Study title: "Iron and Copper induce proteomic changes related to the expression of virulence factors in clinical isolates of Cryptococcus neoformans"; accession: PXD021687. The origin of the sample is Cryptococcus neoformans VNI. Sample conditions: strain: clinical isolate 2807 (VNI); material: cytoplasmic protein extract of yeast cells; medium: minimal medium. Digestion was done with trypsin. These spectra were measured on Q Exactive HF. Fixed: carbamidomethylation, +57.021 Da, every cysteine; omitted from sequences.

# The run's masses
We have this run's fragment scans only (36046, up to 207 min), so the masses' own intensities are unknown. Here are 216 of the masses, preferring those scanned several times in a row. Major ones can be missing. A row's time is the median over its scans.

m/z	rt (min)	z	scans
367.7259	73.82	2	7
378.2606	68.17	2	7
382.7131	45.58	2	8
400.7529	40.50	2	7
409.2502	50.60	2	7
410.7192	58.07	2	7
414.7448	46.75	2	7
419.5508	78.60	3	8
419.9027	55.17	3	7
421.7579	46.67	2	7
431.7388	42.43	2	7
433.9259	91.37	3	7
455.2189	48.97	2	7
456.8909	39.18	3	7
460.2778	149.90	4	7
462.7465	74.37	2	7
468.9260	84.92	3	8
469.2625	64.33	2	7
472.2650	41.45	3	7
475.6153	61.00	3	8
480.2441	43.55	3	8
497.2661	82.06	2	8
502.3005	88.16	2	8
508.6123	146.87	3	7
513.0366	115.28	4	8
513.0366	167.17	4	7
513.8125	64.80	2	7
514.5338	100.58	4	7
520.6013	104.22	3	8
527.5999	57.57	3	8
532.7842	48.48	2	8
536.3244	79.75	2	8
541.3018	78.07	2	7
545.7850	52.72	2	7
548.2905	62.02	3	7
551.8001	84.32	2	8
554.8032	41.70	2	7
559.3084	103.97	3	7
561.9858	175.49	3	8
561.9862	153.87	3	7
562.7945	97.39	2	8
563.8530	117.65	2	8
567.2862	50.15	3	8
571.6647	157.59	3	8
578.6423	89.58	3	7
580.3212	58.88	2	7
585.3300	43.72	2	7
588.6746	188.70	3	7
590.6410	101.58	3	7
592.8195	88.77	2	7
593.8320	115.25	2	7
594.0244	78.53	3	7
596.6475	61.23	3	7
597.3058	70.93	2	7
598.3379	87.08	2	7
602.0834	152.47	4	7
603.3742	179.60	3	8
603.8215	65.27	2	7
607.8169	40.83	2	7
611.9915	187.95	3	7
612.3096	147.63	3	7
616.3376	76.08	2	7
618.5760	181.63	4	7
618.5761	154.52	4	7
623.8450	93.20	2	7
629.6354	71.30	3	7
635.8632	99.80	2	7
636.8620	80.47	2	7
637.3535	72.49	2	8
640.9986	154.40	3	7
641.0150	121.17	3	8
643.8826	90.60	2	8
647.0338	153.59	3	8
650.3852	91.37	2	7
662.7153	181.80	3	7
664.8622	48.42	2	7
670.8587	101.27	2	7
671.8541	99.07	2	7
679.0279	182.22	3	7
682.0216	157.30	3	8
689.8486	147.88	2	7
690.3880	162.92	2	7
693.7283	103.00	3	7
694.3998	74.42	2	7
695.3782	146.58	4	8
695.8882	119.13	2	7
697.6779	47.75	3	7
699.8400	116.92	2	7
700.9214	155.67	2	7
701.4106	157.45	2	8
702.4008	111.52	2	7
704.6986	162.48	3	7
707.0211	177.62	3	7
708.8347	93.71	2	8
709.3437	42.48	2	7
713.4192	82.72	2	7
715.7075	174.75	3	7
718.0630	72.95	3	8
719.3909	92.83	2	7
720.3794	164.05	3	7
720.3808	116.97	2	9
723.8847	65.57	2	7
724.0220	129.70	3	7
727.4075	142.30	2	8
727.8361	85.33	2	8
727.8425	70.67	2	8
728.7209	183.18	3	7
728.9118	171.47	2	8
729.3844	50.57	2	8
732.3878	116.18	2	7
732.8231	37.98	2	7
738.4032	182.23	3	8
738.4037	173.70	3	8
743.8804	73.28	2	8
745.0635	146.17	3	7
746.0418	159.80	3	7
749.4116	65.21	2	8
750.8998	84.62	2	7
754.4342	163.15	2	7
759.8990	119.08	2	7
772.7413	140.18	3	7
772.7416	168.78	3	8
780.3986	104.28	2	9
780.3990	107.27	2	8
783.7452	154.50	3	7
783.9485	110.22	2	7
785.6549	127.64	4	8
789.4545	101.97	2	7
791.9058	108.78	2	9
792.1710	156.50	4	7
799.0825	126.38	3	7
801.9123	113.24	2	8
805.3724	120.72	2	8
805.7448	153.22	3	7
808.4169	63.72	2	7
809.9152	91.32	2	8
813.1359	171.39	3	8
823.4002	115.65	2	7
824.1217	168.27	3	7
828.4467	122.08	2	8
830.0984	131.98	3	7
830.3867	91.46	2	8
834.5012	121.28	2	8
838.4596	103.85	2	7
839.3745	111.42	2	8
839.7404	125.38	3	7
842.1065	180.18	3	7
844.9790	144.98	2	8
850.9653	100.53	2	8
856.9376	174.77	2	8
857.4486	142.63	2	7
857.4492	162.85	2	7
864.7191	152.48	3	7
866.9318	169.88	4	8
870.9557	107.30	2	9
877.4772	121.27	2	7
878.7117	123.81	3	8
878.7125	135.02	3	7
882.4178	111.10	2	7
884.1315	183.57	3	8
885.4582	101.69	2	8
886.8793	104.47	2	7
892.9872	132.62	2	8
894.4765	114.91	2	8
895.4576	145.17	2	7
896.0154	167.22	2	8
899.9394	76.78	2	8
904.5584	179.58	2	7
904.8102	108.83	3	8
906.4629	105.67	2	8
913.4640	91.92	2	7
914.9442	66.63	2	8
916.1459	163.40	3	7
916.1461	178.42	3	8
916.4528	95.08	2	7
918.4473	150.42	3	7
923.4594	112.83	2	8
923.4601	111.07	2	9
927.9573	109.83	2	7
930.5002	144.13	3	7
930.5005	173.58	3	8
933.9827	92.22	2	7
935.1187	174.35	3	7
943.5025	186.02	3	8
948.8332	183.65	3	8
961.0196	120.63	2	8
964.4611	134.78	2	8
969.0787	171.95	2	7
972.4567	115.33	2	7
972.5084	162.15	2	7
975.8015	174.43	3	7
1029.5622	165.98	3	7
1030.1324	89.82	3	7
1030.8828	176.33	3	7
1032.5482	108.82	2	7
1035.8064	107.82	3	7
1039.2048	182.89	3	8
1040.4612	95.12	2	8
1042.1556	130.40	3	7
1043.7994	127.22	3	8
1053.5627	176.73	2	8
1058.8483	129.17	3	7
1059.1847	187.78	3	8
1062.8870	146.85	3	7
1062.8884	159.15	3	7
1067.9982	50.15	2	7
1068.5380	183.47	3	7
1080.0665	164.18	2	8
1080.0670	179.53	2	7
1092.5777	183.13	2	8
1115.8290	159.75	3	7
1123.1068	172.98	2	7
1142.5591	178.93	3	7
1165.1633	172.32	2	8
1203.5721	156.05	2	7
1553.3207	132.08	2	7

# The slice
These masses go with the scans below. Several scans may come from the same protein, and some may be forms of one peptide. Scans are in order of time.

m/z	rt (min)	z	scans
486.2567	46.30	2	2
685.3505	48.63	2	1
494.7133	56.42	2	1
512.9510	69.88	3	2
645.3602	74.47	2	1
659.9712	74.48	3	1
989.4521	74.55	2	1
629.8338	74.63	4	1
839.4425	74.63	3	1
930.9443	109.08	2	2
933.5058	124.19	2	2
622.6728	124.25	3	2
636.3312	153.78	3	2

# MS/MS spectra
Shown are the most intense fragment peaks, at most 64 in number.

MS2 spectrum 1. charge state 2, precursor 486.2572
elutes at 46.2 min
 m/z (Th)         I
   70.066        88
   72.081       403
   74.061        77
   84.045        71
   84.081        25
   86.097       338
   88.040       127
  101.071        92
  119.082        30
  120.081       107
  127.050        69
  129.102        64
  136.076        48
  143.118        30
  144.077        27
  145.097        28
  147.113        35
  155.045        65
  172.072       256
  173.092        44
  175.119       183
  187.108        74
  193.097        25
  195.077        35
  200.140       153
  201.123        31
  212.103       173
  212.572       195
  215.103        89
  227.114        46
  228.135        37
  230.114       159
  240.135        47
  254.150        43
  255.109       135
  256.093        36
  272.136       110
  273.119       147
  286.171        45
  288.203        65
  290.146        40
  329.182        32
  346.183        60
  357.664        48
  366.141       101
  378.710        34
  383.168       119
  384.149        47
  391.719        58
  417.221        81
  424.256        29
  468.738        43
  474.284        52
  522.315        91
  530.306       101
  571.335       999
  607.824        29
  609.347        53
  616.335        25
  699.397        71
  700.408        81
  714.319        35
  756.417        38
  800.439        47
Matched peaks: 175.119 y(1); 288.203 y(2); 474.284 y(3); 571.335 y(4); 286.171 y(4) 2+; 699.397 y(5); 800.439 y(6); 172.072 b(2); 273.119 b(3); 391.719 y(6)-H2O 2+; 155.045 b(2)-NH3; 255.109 b(3)-H2O; 256.093 b(3)-NH3; 383.168 b(4)-H2O; 384.149 b(4)-NH3; 144.077 a(2); 212.103 internal-TQ-H2O; 230.114 internal-TQ; 70.066 P immonium; 74.061 T immonium; 84.045 Q-NH3 immonium; 86.097 L/I immonium; 101.071 Q immonium
Suggested sequence: GNTQPWLR
ID confidence: 99%
Alternatives: n/a
From: Amidohydrolase (CNAG_02151, J9VSS1)
Likely also present: ATVGIIAGGGR, 2+, precursor 486.28. Ions: 173.092 b(2); 329.182 b(4); 346.183 y(4); 417.221 y(5); 530.306 y(6); 700.408 y(8)

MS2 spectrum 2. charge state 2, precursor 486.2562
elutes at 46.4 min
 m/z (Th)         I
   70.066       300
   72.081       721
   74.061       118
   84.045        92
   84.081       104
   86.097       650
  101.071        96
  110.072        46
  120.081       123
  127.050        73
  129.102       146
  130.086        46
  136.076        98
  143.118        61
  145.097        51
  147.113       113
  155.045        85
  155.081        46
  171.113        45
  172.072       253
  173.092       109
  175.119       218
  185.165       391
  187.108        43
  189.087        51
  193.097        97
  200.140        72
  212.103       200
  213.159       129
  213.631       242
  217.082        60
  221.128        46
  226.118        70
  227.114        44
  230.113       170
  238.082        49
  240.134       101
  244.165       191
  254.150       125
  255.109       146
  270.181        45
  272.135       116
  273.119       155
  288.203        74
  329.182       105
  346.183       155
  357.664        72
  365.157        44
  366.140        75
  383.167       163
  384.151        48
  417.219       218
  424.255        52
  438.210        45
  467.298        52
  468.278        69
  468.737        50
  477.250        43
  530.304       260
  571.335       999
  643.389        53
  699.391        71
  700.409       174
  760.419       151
The same precursor as scan 1 and at about the same time. The peaks in common include scan 1's b(2), b(3), y(1), y(2), y(4) and y(5).
Matched peaks: 175.119 y(1); 288.203 y(2); 571.335 y(4); 699.391 y(5); 172.072 b(2); 273.119 b(3); 155.045 b(2)-NH3; 255.109 b(3)-H2O; 383.167 b(4)-H2O; 384.151 b(4)-NH3; 477.250 p-H2O 2+; 70.066 P immonium; 74.061 T immonium; 84.045 Q-NH3 immonium; 86.097 L/I immonium; 101.071 Q immonium
Suggested sequence: GNTQPWLR
ID confidence: 99%
Alternatives: n/a
From: Amidohydrolase (CNAG_02151, J9VSS1)
Likely also present: ATVGIIAGGGR, 2+, precursor 486.28. Ions: 173.092 b(2); 329.182 b(4); 346.183 y(4); 417.219 y(5); 530.304 y(6); 643.389 y(7); 700.409 y(8)

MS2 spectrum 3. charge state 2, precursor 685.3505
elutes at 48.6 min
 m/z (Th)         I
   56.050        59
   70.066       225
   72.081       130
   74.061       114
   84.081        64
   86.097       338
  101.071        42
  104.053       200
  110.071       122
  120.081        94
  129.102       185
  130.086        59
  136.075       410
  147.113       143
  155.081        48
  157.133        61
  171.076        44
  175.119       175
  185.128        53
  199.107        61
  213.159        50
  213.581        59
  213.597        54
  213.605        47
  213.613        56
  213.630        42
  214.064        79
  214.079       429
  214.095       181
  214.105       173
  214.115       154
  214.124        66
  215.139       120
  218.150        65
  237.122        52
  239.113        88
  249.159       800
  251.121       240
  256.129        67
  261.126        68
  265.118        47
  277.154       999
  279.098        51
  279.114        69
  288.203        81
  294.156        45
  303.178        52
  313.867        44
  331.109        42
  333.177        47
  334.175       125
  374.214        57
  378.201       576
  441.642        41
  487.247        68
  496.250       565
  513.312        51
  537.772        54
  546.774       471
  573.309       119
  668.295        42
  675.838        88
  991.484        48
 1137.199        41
Matched peaks: -
Suggested sequence: no confident match

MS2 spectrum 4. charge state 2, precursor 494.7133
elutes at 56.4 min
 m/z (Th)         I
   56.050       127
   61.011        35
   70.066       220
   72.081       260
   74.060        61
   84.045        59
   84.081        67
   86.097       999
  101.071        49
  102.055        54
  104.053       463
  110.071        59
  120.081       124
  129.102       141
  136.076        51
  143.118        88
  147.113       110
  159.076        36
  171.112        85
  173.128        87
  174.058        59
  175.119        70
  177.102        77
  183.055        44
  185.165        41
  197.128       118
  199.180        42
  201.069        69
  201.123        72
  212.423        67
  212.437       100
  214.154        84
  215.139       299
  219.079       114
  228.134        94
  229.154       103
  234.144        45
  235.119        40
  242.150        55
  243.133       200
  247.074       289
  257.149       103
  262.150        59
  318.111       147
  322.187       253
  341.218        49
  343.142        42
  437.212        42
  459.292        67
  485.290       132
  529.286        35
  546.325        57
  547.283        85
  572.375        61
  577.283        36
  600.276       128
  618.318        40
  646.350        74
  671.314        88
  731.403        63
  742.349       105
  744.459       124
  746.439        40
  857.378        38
Matched peaks: 175.119 y(1); 322.187 y(2); 437.212 y(3); 600.276 y(4); 671.314 y(5); 742.349 y(6); 857.378 y(7); 247.074 b(2); 318.111 b(3); 219.079 a(2); 104.053 M immonium; 120.081 F immonium; 136.076 Y immonium
Suggested sequence: MDAAYDFR
ID confidence: 99%
Alternatives: n/a
From: Amidohydrolase (CNAG_02151, J9VSS1)

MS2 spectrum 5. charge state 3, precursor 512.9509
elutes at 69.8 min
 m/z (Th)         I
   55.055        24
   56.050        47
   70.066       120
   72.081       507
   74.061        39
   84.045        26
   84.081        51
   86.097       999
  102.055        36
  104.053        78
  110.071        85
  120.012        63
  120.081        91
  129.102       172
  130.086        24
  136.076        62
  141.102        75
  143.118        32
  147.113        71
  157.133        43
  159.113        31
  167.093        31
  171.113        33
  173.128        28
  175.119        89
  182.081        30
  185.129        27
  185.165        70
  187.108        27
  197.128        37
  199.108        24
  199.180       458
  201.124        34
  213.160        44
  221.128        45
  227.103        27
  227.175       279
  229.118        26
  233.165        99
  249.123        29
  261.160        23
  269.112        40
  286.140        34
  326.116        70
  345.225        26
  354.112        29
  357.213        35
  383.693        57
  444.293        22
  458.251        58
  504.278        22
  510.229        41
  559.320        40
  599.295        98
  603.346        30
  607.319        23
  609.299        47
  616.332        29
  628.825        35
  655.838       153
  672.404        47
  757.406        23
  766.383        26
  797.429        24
Matched peaks: 175.119 y(1); 603.346 y(5); 599.295 y(11) 2+; 655.838 y(12) 2+; 227.175 b(2); 199.180 a(2); 143.118 internal-LG-CO; 171.113 internal-LG; 201.124 internal-VE-CO; 229.118 internal-VE; 286.140 internal-LGD; 72.081 V immonium; 74.061 T immonium; 84.045 E-H2O immonium; 86.097 L/I immonium; 102.055 E immonium; 110.071 H immonium
Suggested sequence: LLLGDVEGHTEVVR
ID confidence: 90%
Alternatives: n/a
From: Amidohydrolase (CNAG_02151, J9VSS1)

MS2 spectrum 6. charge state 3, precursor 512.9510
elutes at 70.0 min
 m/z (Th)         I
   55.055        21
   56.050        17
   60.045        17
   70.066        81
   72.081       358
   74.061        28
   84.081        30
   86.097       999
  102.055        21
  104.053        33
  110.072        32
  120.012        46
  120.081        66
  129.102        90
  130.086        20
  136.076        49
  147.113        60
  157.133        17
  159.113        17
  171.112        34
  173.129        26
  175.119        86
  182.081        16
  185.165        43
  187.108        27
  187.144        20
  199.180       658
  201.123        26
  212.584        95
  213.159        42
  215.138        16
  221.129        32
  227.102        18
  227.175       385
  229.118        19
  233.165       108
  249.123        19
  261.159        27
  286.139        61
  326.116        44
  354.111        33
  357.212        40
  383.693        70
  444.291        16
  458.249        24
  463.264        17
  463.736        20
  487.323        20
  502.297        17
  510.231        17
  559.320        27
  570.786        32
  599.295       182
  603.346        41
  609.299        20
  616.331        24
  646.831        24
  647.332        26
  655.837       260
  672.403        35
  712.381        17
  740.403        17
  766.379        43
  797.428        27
Same precursor as scan 5 and at about the same time. Shared peaks include that scan's b(2), y(1), y(5), y(11) 2+ and y(12) 2+.
Matched peaks: 175.119 y(1); 502.297 y(4); 603.346 y(5); 740.403 y(6); 463.736 y(8) 2+; 570.786 y(10) 2+; 599.295 y(11) 2+; 655.837 y(12) 2+; 712.381 y(13) 2+; 227.175 b(2); 646.831 y(12)-H2O 2+; 199.180 a(2); 171.112 internal-LG; 201.123 internal-VE-CO; 229.118 internal-VE; 286.139 internal-LGD; 72.081 V immonium; 74.061 T immonium; 86.097 L/I immonium; 102.055 E immonium; 110.072 H immonium; 647.332 y(12)-H2O 2+ 13C
Suggested sequence: LLLGDVEGHTEVVR
ID confidence: 99%
Alternatives: n/a
From: Amidohydrolase (CNAG_02151, J9VSS1)

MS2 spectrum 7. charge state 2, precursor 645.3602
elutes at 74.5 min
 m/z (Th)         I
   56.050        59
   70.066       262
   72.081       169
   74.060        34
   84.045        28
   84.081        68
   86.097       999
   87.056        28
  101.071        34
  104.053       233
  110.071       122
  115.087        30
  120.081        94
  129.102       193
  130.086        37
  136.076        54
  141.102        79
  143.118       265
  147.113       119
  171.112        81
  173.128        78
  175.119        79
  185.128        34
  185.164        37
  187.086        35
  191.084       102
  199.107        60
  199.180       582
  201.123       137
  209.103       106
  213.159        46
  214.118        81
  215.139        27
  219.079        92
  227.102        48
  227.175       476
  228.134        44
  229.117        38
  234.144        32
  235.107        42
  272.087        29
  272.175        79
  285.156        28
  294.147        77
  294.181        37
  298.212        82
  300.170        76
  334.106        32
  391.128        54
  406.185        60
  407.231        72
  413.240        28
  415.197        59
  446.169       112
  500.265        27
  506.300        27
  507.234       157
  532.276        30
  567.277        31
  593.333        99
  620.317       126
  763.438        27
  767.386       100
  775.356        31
Matched peaks: 147.113 y(1); 294.147 y(2); 407.231 y(3); 506.300 y(4); 593.333 y(5); 763.438 y(7); 532.276 y(10) 2+; 227.175 b(2); 298.212 b(3); 413.240 b(4); 129.102 y(1)-H2O; 130.086 y(1)-NH3; 567.277 b(6)-NH3; 767.386 b(8)-NH3; 199.180 a(2); 143.118 internal-GL-CO; 171.112 internal-GL; 173.128 internal-LS-CO; 185.128 internal-LA; 185.164 internal-VI-CO; 201.123 internal-LS; 213.159 internal-VI; 285.156 internal-NGL; 72.081 V immonium; 84.081 K-NH3 immonium; 86.097 L/I immonium; 87.056 N immonium; 104.053 M immonium
Suggested sequence: ILADNGLSVIM(+15.99)K
ID confidence: 99%
Alternatives: n/a
From: Amidohydrolase (CNAG_02151, J9VSS1)
Likely also present: MSDGMFLTACR, 2+, precursor 644.78. Ions: 175.119 y(1); 219.079 b(2); 334.106 b(3); 391.128 b(4); 406.185 y(3); 507.234 y(4); 620.317 y(5)

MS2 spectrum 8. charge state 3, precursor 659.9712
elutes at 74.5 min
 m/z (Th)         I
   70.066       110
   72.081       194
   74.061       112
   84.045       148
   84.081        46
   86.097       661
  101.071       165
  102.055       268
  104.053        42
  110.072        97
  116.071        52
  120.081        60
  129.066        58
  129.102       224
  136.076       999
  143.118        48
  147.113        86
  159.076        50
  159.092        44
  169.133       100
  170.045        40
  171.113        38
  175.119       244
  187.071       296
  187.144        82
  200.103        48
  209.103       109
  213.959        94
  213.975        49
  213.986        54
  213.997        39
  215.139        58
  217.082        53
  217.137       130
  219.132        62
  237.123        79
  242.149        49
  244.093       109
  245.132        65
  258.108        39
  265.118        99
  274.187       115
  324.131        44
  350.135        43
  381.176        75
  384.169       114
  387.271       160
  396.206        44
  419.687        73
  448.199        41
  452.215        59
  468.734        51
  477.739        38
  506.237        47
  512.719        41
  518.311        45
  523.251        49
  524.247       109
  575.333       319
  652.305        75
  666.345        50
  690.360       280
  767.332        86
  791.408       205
Matched peaks: 175.119 y(1); 274.187 y(2); 387.271 y(3); 518.311 y(4); 575.333 y(5); 690.360 y(6); 791.408 y(7); 396.206 y(7) 2+; 477.739 y(8) 2+; 209.103 b(2); 324.131 b(3); 524.247 b(5); 652.305 b(6); 767.332 b(7); 384.169 b(7) 2+; 419.687 b(8) 2+; 448.199 b(9) 2+; 512.719 b(10) 2+; 468.734 y(8)-H2O 2+; 506.237 b(5)-H2O; 129.066 internal-AG; 159.076 internal-DA-CO; 187.071 internal-DA; 217.082 internal-TD; 217.137 internal-ML-CO; 237.123 internal-YT-CO; 242.149 internal-LQ; 244.093 internal-QD; 245.132 internal-ML; 258.108 internal-AGE; 265.118 internal-YT; 350.135 internal-GEY; 72.081 V immonium; 74.061 T immonium; 84.045 E-H2O immonium; 86.097 L/I immonium; 101.071 Q immonium; 102.055 E immonium; 104.053 M immonium; 110.072 H immonium; 136.076 Y immonium
Suggested sequence: AHDSLQDAGEYTDGMLVR
ID confidence: 99%
Alternatives: n/a
From: Amidohydrolase (CNAG_02151, J9VSS1)

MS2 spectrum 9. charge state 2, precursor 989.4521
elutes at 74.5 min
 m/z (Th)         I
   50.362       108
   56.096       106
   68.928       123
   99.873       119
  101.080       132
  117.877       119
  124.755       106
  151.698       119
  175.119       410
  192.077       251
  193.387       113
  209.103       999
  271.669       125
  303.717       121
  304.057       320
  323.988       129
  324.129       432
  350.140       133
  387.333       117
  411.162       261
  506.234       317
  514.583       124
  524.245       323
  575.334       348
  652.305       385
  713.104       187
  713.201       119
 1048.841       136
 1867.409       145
Same neutral mass as scan 8, at another charge and at about the same time. Recurring here: that scan's b(2), b(3), b(5), b(6), y(1) and y(5).
Matched peaks: 175.119 y(1); 575.334 y(5); 209.103 b(2); 324.129 b(3); 411.162 b(4); 524.245 b(5); 652.305 b(6); 506.234 b(5)-H2O
Suggested sequence: AHDSLQDAGEYTDGMLVR
ID confidence: 90%
Alternatives: n/a
From: Amidohydrolase (CNAG_02151, J9VSS1)

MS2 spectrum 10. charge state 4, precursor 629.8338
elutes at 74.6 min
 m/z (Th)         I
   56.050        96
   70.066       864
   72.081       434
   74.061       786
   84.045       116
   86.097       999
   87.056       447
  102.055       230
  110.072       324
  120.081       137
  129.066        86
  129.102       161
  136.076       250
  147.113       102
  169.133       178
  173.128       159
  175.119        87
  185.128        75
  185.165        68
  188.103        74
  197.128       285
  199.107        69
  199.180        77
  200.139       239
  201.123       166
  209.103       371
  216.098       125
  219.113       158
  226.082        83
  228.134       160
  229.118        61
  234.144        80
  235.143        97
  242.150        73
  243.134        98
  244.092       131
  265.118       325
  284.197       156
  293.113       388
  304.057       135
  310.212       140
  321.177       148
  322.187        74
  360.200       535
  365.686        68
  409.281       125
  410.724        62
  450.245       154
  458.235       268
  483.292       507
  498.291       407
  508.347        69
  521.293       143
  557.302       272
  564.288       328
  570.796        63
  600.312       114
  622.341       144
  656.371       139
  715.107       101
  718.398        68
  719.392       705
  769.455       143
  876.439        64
Matched peaks: 147.113 y(1); 74.061 y(1) 2+; 234.144 y(2); 321.177 y(3); 521.293 y(5); 622.341 y(6); 719.392 y(7); 360.200 y(7) 2+; 410.724 y(8) 2+; 209.103 b(2); 322.187 b(3); 450.245 b(4); 564.288 b(5); 570.796 b(11) 2+; 129.102 y(1)-H2O; 365.686 b(7)-H2O 2+; 718.398 b(14)-H2O 2+; 173.128 internal-LS-CO; 185.128 internal-AI; 188.103 internal-NT-CO; 199.107 internal-TP; 201.123 internal-LS; 216.098 internal-NT; 226.082 internal-EN-H2O; 242.150 internal-IQ; 243.134 internal-LE; 244.092 internal-EN; 70.066 P immonium; 84.045 E-H2O immonium; 86.097 L/I immonium; 87.056 N immonium; 102.055 E immonium; 110.072 H immonium
Suggested sequence: HAIQNPSAALHLSLENTPTSISSK
ID confidence: 98%
Alternatives: n/a
From: Amidohydrolase (CNAG_02151, J9VSS1)

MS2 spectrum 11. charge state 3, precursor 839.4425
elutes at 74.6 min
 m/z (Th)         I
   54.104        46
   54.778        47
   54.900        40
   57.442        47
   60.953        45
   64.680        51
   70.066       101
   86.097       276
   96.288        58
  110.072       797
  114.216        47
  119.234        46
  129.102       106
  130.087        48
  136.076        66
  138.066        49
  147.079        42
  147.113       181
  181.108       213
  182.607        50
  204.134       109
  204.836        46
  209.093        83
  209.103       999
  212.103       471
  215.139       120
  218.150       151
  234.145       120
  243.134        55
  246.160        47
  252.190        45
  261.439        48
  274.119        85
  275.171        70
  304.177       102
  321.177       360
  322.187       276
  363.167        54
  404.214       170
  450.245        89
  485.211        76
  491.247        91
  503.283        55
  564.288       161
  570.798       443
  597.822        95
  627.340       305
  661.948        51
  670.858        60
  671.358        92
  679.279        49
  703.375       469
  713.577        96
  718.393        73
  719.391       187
Same neutral mass as scan 10, in a different charge state and at about the same time. Recurring here: that scan's b(3), b(4), b(5), b(11) 2+, y(1), y(2), y(3) and y(7).
Matched peaks: 147.113 y(1); 234.145 y(2); 321.177 y(3); 719.391 y(7); 209.103 b(2); 322.187 b(3); 450.245 b(4); 564.288 b(5); 570.798 b(11) 2+; 627.340 b(12) 2+; 670.858 b(13) 2+; 129.102 y(1)-H2O; 130.087 y(1)-NH3; 503.283 y(5)-H2O; 304.177 b(3)-H2O; 718.393 b(14)-H2O 2+; 181.108 a(2); 212.103 internal-NP; 215.139 internal-LE-CO; 243.134 internal-LE; 70.066 P immonium; 86.097 L/I immonium; 110.072 H immonium; 671.358 b(13) 2+ 13C
Suggested sequence: HAIQNPSAALHLSLENTPTSISSK
ID confidence: 90%
Alternatives: n/a
From: Amidohydrolase (CNAG_02151, J9VSS1)

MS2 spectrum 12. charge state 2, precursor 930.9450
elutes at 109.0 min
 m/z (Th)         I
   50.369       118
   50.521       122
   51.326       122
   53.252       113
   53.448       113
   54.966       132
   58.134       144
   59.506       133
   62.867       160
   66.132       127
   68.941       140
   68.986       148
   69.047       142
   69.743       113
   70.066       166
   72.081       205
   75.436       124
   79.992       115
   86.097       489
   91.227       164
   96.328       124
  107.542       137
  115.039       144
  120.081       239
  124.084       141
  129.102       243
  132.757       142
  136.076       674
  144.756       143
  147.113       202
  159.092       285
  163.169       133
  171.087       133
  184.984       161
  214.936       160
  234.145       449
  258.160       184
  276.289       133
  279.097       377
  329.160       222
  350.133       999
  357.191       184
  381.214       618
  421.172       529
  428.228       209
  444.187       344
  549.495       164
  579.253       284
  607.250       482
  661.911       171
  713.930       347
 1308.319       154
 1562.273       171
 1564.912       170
Matched peaks: 147.113 y(1); 234.145 y(2); 381.214 y(3); 279.097 b(2); 350.133 b(3); 421.172 b(4); 607.250 b(5); 129.102 y(1)-H2O; 579.253 a(5); 329.160 internal-AAW; 357.191 internal-AWV; 428.228 internal-AAWV; 444.187 internal-DAAW; 70.066 P immonium; 72.081 V immonium; 86.097 L/I immonium; 120.081 F immonium; 136.076 Y immonium; 159.092 W immonium
Suggested sequence: YDAAWVYANSPEIFSK
ID confidence: 90%
Alternatives: n/a
From: Amidohydrolase (CNAG_02151, J9VSS1)

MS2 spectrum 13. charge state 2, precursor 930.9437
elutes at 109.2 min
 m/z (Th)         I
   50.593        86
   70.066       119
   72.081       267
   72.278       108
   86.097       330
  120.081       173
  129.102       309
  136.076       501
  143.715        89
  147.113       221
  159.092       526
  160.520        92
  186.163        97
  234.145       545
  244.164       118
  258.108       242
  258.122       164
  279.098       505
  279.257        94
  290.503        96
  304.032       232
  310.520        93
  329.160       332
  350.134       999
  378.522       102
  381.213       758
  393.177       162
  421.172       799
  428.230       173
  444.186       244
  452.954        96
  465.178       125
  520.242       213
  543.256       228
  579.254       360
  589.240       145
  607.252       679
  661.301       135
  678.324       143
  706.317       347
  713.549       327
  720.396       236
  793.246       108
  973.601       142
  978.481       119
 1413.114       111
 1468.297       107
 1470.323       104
The same precursor as scan 12 and at about the same time. Shared peaks include that scan's b(2), b(3), b(4), b(5), y(1), y(2) and y(3).
Matched peaks: 147.113 y(1); 234.145 y(2); 381.213 y(3); 720.396 y(6); 279.098 b(2); 350.134 b(3); 421.172 b(4); 607.252 b(5); 706.317 b(6); 129.102 y(1)-H2O; 589.240 b(5)-H2O; 393.177 a(4); 579.254 a(5); 678.324 a(6); 258.108 internal-DAA; 258.122 internal-AW; 329.160 internal-AAW; 428.230 internal-AAWV; 444.186 internal-DAAW; 70.066 P immonium; 72.081 V immonium; 86.097 L/I immonium; 120.081 F immonium; 136.076 Y immonium; 159.092 W immonium
Suggested sequence: YDAAWVYANSPEIFSK
ID confidence: 99%
Alternatives: n/a
From: Amidohydrolase (CNAG_02151, J9VSS1)

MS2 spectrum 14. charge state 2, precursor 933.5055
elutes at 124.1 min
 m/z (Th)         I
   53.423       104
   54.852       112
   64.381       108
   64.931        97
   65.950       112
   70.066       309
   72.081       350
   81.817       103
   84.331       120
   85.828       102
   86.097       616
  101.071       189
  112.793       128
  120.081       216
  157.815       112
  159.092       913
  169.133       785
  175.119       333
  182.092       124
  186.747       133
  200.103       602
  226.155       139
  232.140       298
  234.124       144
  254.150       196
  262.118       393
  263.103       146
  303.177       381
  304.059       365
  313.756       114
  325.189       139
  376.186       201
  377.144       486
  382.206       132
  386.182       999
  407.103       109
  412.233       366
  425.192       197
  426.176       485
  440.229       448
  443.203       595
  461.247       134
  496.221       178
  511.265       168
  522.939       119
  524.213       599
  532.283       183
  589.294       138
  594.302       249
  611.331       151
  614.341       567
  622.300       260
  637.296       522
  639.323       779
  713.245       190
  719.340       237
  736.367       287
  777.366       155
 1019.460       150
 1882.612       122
Matched peaks: 175.119 y(1); 461.247 y(4); 532.283 y(5); 614.341 y(12) 2+; 200.103 b(2); 386.182 b(3); 443.203 b(4); 639.323 b(6); 182.092 b(2)-H2O; 425.192 b(4)-H2O; 426.176 b(4)-NH3; 622.300 b(6)-NH3; 101.071 a(1); 611.331 a(6); 254.150 internal-GPV; 440.229 internal-WGPV; 70.066 P immonium; 72.081 V immonium; 86.097 L/I immonium; 120.081 F immonium; 159.092 W immonium
Suggested sequence: QAWGPVPPAVAIFATNAR
ID confidence: 90%
Alternatives: n/a
From: Amidohydrolase (CNAG_02151, J9VSS1)
Likely also present: NFDFIVLGGGAGGCTVAGR, 2+, precursor 934.46. Ions: 232.140 y(2); 262.118 b(2); 303.177 y(3); 377.144 b(3); 524.213 b(4); 637.296 b(5); 736.367 b(6); 777.366 y(8)

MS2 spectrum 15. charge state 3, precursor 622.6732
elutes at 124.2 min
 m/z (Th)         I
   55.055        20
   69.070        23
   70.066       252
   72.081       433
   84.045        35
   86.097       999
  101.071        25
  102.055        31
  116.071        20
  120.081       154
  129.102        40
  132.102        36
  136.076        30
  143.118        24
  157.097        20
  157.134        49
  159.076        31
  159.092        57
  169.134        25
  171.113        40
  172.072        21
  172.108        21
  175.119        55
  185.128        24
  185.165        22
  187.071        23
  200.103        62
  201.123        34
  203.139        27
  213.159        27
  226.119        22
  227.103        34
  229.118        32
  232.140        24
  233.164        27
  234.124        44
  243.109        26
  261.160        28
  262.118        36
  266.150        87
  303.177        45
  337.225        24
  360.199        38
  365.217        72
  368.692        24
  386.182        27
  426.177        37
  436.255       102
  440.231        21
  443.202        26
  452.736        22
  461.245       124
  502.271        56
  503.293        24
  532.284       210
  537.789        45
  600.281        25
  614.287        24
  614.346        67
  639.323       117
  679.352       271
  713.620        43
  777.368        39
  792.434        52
The same neutral mass as scan 14, at another charge and at about the same time. Recurring here: scan 14's b(2), b(3), b(4), b(6), y(1), y(4), y(5) and y(12) 2+.
Matched peaks: 175.119 y(1); 360.199 y(3); 461.245 y(4); 532.284 y(5); 679.352 y(6); 792.434 y(7); 614.346 y(12) 2+; 200.103 b(2); 386.182 b(3); 443.202 b(4); 639.323 b(6); 426.177 b(4)-NH3; 101.071 a(1); 172.108 a(2); 143.118 internal-AV-CO; 157.134 internal-AI-CO; 171.113 internal-AV; 185.128 internal-AI; 233.164 internal-IF-CO; 261.160 internal-IF; 266.150 internal-PPA; 365.217 internal-VPPA; 436.255 internal-PPAVA; 440.231 internal-WGPV; 70.066 P immonium; 72.081 V immonium; 84.045 Q-NH3 immonium; 86.097 L/I immonium; 120.081 F immonium; 159.092 W immonium
Suggested sequence: QAWGPVPPAVAIFATNAR
ID confidence: 99%
Alternatives: n/a
From: Amidohydrolase (CNAG_02151, J9VSS1)

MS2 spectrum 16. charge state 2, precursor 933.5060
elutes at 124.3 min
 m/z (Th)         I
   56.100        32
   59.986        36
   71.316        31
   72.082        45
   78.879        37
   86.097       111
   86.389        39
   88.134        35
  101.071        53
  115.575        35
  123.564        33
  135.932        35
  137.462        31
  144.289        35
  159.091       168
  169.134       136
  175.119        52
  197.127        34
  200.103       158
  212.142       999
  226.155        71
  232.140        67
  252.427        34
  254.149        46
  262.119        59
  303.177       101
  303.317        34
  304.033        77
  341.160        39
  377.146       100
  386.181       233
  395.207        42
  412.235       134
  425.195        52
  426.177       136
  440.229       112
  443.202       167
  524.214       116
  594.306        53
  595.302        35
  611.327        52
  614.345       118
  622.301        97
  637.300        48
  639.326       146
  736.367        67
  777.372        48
The same neutral mass as scan 15, in a different charge state and at about the same time. Recurring here: that scan's b(2), b(3), b(4), b(6), y(1) and y(12) 2+.
Matched peaks: 175.119 y(1); 614.345 y(12) 2+; 200.103 b(2); 386.181 b(3); 443.202 b(4); 639.326 b(6); 425.195 b(4)-H2O; 426.177 b(4)-NH3; 622.301 b(6)-NH3; 101.071 a(1); 611.327 a(6); 254.149 internal-GPV; 341.160 internal-WGP; 440.229 internal-WGPV; 72.082 V immonium; 86.097 L/I immonium; 159.091 W immonium
Suggested sequence: QAWGPVPPAVAIFATNAR
ID confidence: 90%
Alternatives: n/a
From: Amidohydrolase (CNAG_02151, J9VSS1)
Likely also present: NFDFIVLGGGAGGCTVAGR, 2+, precursor 934.46. Ions: 232.140 y(2); 262.119 b(2); 303.177 y(3); 377.146 b(3); 524.214 b(4); 637.300 b(5); 736.367 b(6)

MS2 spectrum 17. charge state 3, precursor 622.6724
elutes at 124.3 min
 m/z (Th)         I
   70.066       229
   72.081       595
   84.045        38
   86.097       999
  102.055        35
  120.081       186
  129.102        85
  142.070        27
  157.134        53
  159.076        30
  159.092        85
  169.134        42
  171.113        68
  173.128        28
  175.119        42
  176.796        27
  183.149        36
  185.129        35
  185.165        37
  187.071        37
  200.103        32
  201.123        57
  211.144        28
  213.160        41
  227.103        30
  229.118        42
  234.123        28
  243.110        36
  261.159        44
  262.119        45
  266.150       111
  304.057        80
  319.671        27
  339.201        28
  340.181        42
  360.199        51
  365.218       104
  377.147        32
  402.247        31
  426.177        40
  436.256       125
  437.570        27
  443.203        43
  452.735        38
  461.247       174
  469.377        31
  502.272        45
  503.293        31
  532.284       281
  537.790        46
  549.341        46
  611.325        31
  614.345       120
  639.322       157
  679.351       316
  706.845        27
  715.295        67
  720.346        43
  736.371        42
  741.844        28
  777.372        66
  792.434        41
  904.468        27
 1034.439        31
Same neutral mass as scan 14, in a different charge state and at about the same time. Recurring here: scan 14's b(2), b(4), b(6), y(1), y(4), y(5) and y(12) 2+.
Matched peaks: 175.119 y(1); 360.199 y(3); 461.247 y(4); 532.284 y(5); 679.351 y(6); 340.181 y(6) 2+; 792.434 y(7); 614.345 y(12) 2+; 200.103 b(2); 443.203 b(4); 639.322 b(6); 736.371 b(7); 904.468 b(9); 426.177 b(4)-NH3; 611.325 a(6); 157.134 internal-AI-CO; 171.113 internal-AV; 185.129 internal-AI; 261.159 internal-IF; 266.150 internal-PPA; 339.201 internal-PAVA; 365.218 internal-VPPA; 436.256 internal-PPAVA; 549.341 internal-PPAVAI; 70.066 P immonium; 72.081 V immonium; 84.045 Q-NH3 immonium; 86.097 L/I immonium; 120.081 F immonium; 159.092 W immonium
Suggested sequence: QAWGPVPPAVAIFATNAR
ID confidence: 99%
Alternatives: n/a
From: Amidohydrolase (CNAG_02151, J9VSS1)
Likely also present: NFDFIVLGGGAGGCTVAGR, 3+, precursor 623.31. Ions: 262.119 b(2); 377.147 b(3); 402.247 y(4); 503.293 y(5); 720.346 y(7)

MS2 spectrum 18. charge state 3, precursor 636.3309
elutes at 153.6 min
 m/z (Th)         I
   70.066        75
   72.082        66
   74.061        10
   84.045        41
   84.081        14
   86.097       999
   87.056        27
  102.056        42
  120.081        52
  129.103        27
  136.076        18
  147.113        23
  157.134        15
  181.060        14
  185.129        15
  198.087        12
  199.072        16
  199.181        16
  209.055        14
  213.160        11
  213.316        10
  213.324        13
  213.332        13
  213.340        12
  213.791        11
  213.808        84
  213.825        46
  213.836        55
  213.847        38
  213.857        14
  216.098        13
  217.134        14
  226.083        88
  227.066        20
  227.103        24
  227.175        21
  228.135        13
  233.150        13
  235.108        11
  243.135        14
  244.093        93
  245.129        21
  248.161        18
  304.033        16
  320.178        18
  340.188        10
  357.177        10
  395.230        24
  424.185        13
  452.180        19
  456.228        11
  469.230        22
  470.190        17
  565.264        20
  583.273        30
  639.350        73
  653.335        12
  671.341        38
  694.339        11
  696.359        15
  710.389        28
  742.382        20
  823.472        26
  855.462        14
Matched peaks: -
Suggested sequence: none found

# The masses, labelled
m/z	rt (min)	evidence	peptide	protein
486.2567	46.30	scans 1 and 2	GNTQPWLR	Amidohydrolase (J9VSS1)
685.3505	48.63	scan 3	unknown	-
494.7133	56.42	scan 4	MDAAYDFR	Amidohydrolase (J9VSS1)
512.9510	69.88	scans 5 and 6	LLLGDVEGHTEVVR	Amidohydrolase (J9VSS1)
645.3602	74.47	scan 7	ILADNGLSVIM(+15.99)K	Amidohydrolase (J9VSS1)
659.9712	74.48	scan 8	AHDSLQDAGEYTDGMLVR	Amidohydrolase (J9VSS1)
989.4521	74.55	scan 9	AHDSLQDAGEYTDGMLVR	Amidohydrolase (J9VSS1)
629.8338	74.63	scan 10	HAIQNPSAALHLSLENTPTSISSK	Amidohydrolase (J9VSS1)
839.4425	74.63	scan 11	HAIQNPSAALHLSLENTPTSISSK	Amidohydrolase (J9VSS1)
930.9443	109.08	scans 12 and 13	YDAAWVYANSPEIFSK	Amidohydrolase (J9VSS1)
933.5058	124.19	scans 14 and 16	QAWGPVPPAVAIFATNAR	Amidohydrolase (J9VSS1)
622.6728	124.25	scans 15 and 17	QAWGPVPPAVAIFATNAR	Amidohydrolase (J9VSS1)
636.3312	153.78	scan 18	unknown	-

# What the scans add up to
- Scans 1, 2, 4, 5, 6, 7, 8, 9, 10, 11, 12, 13, 14, 15, 16 and 17: 8 peptides of Amidohydrolase (CNAG_02151, J9VSS1). These scans cover residues 210-217, 312-319, 407-424, 439-450, 664-681, 732-755, 762-775 and 889-904 of its 963 residues.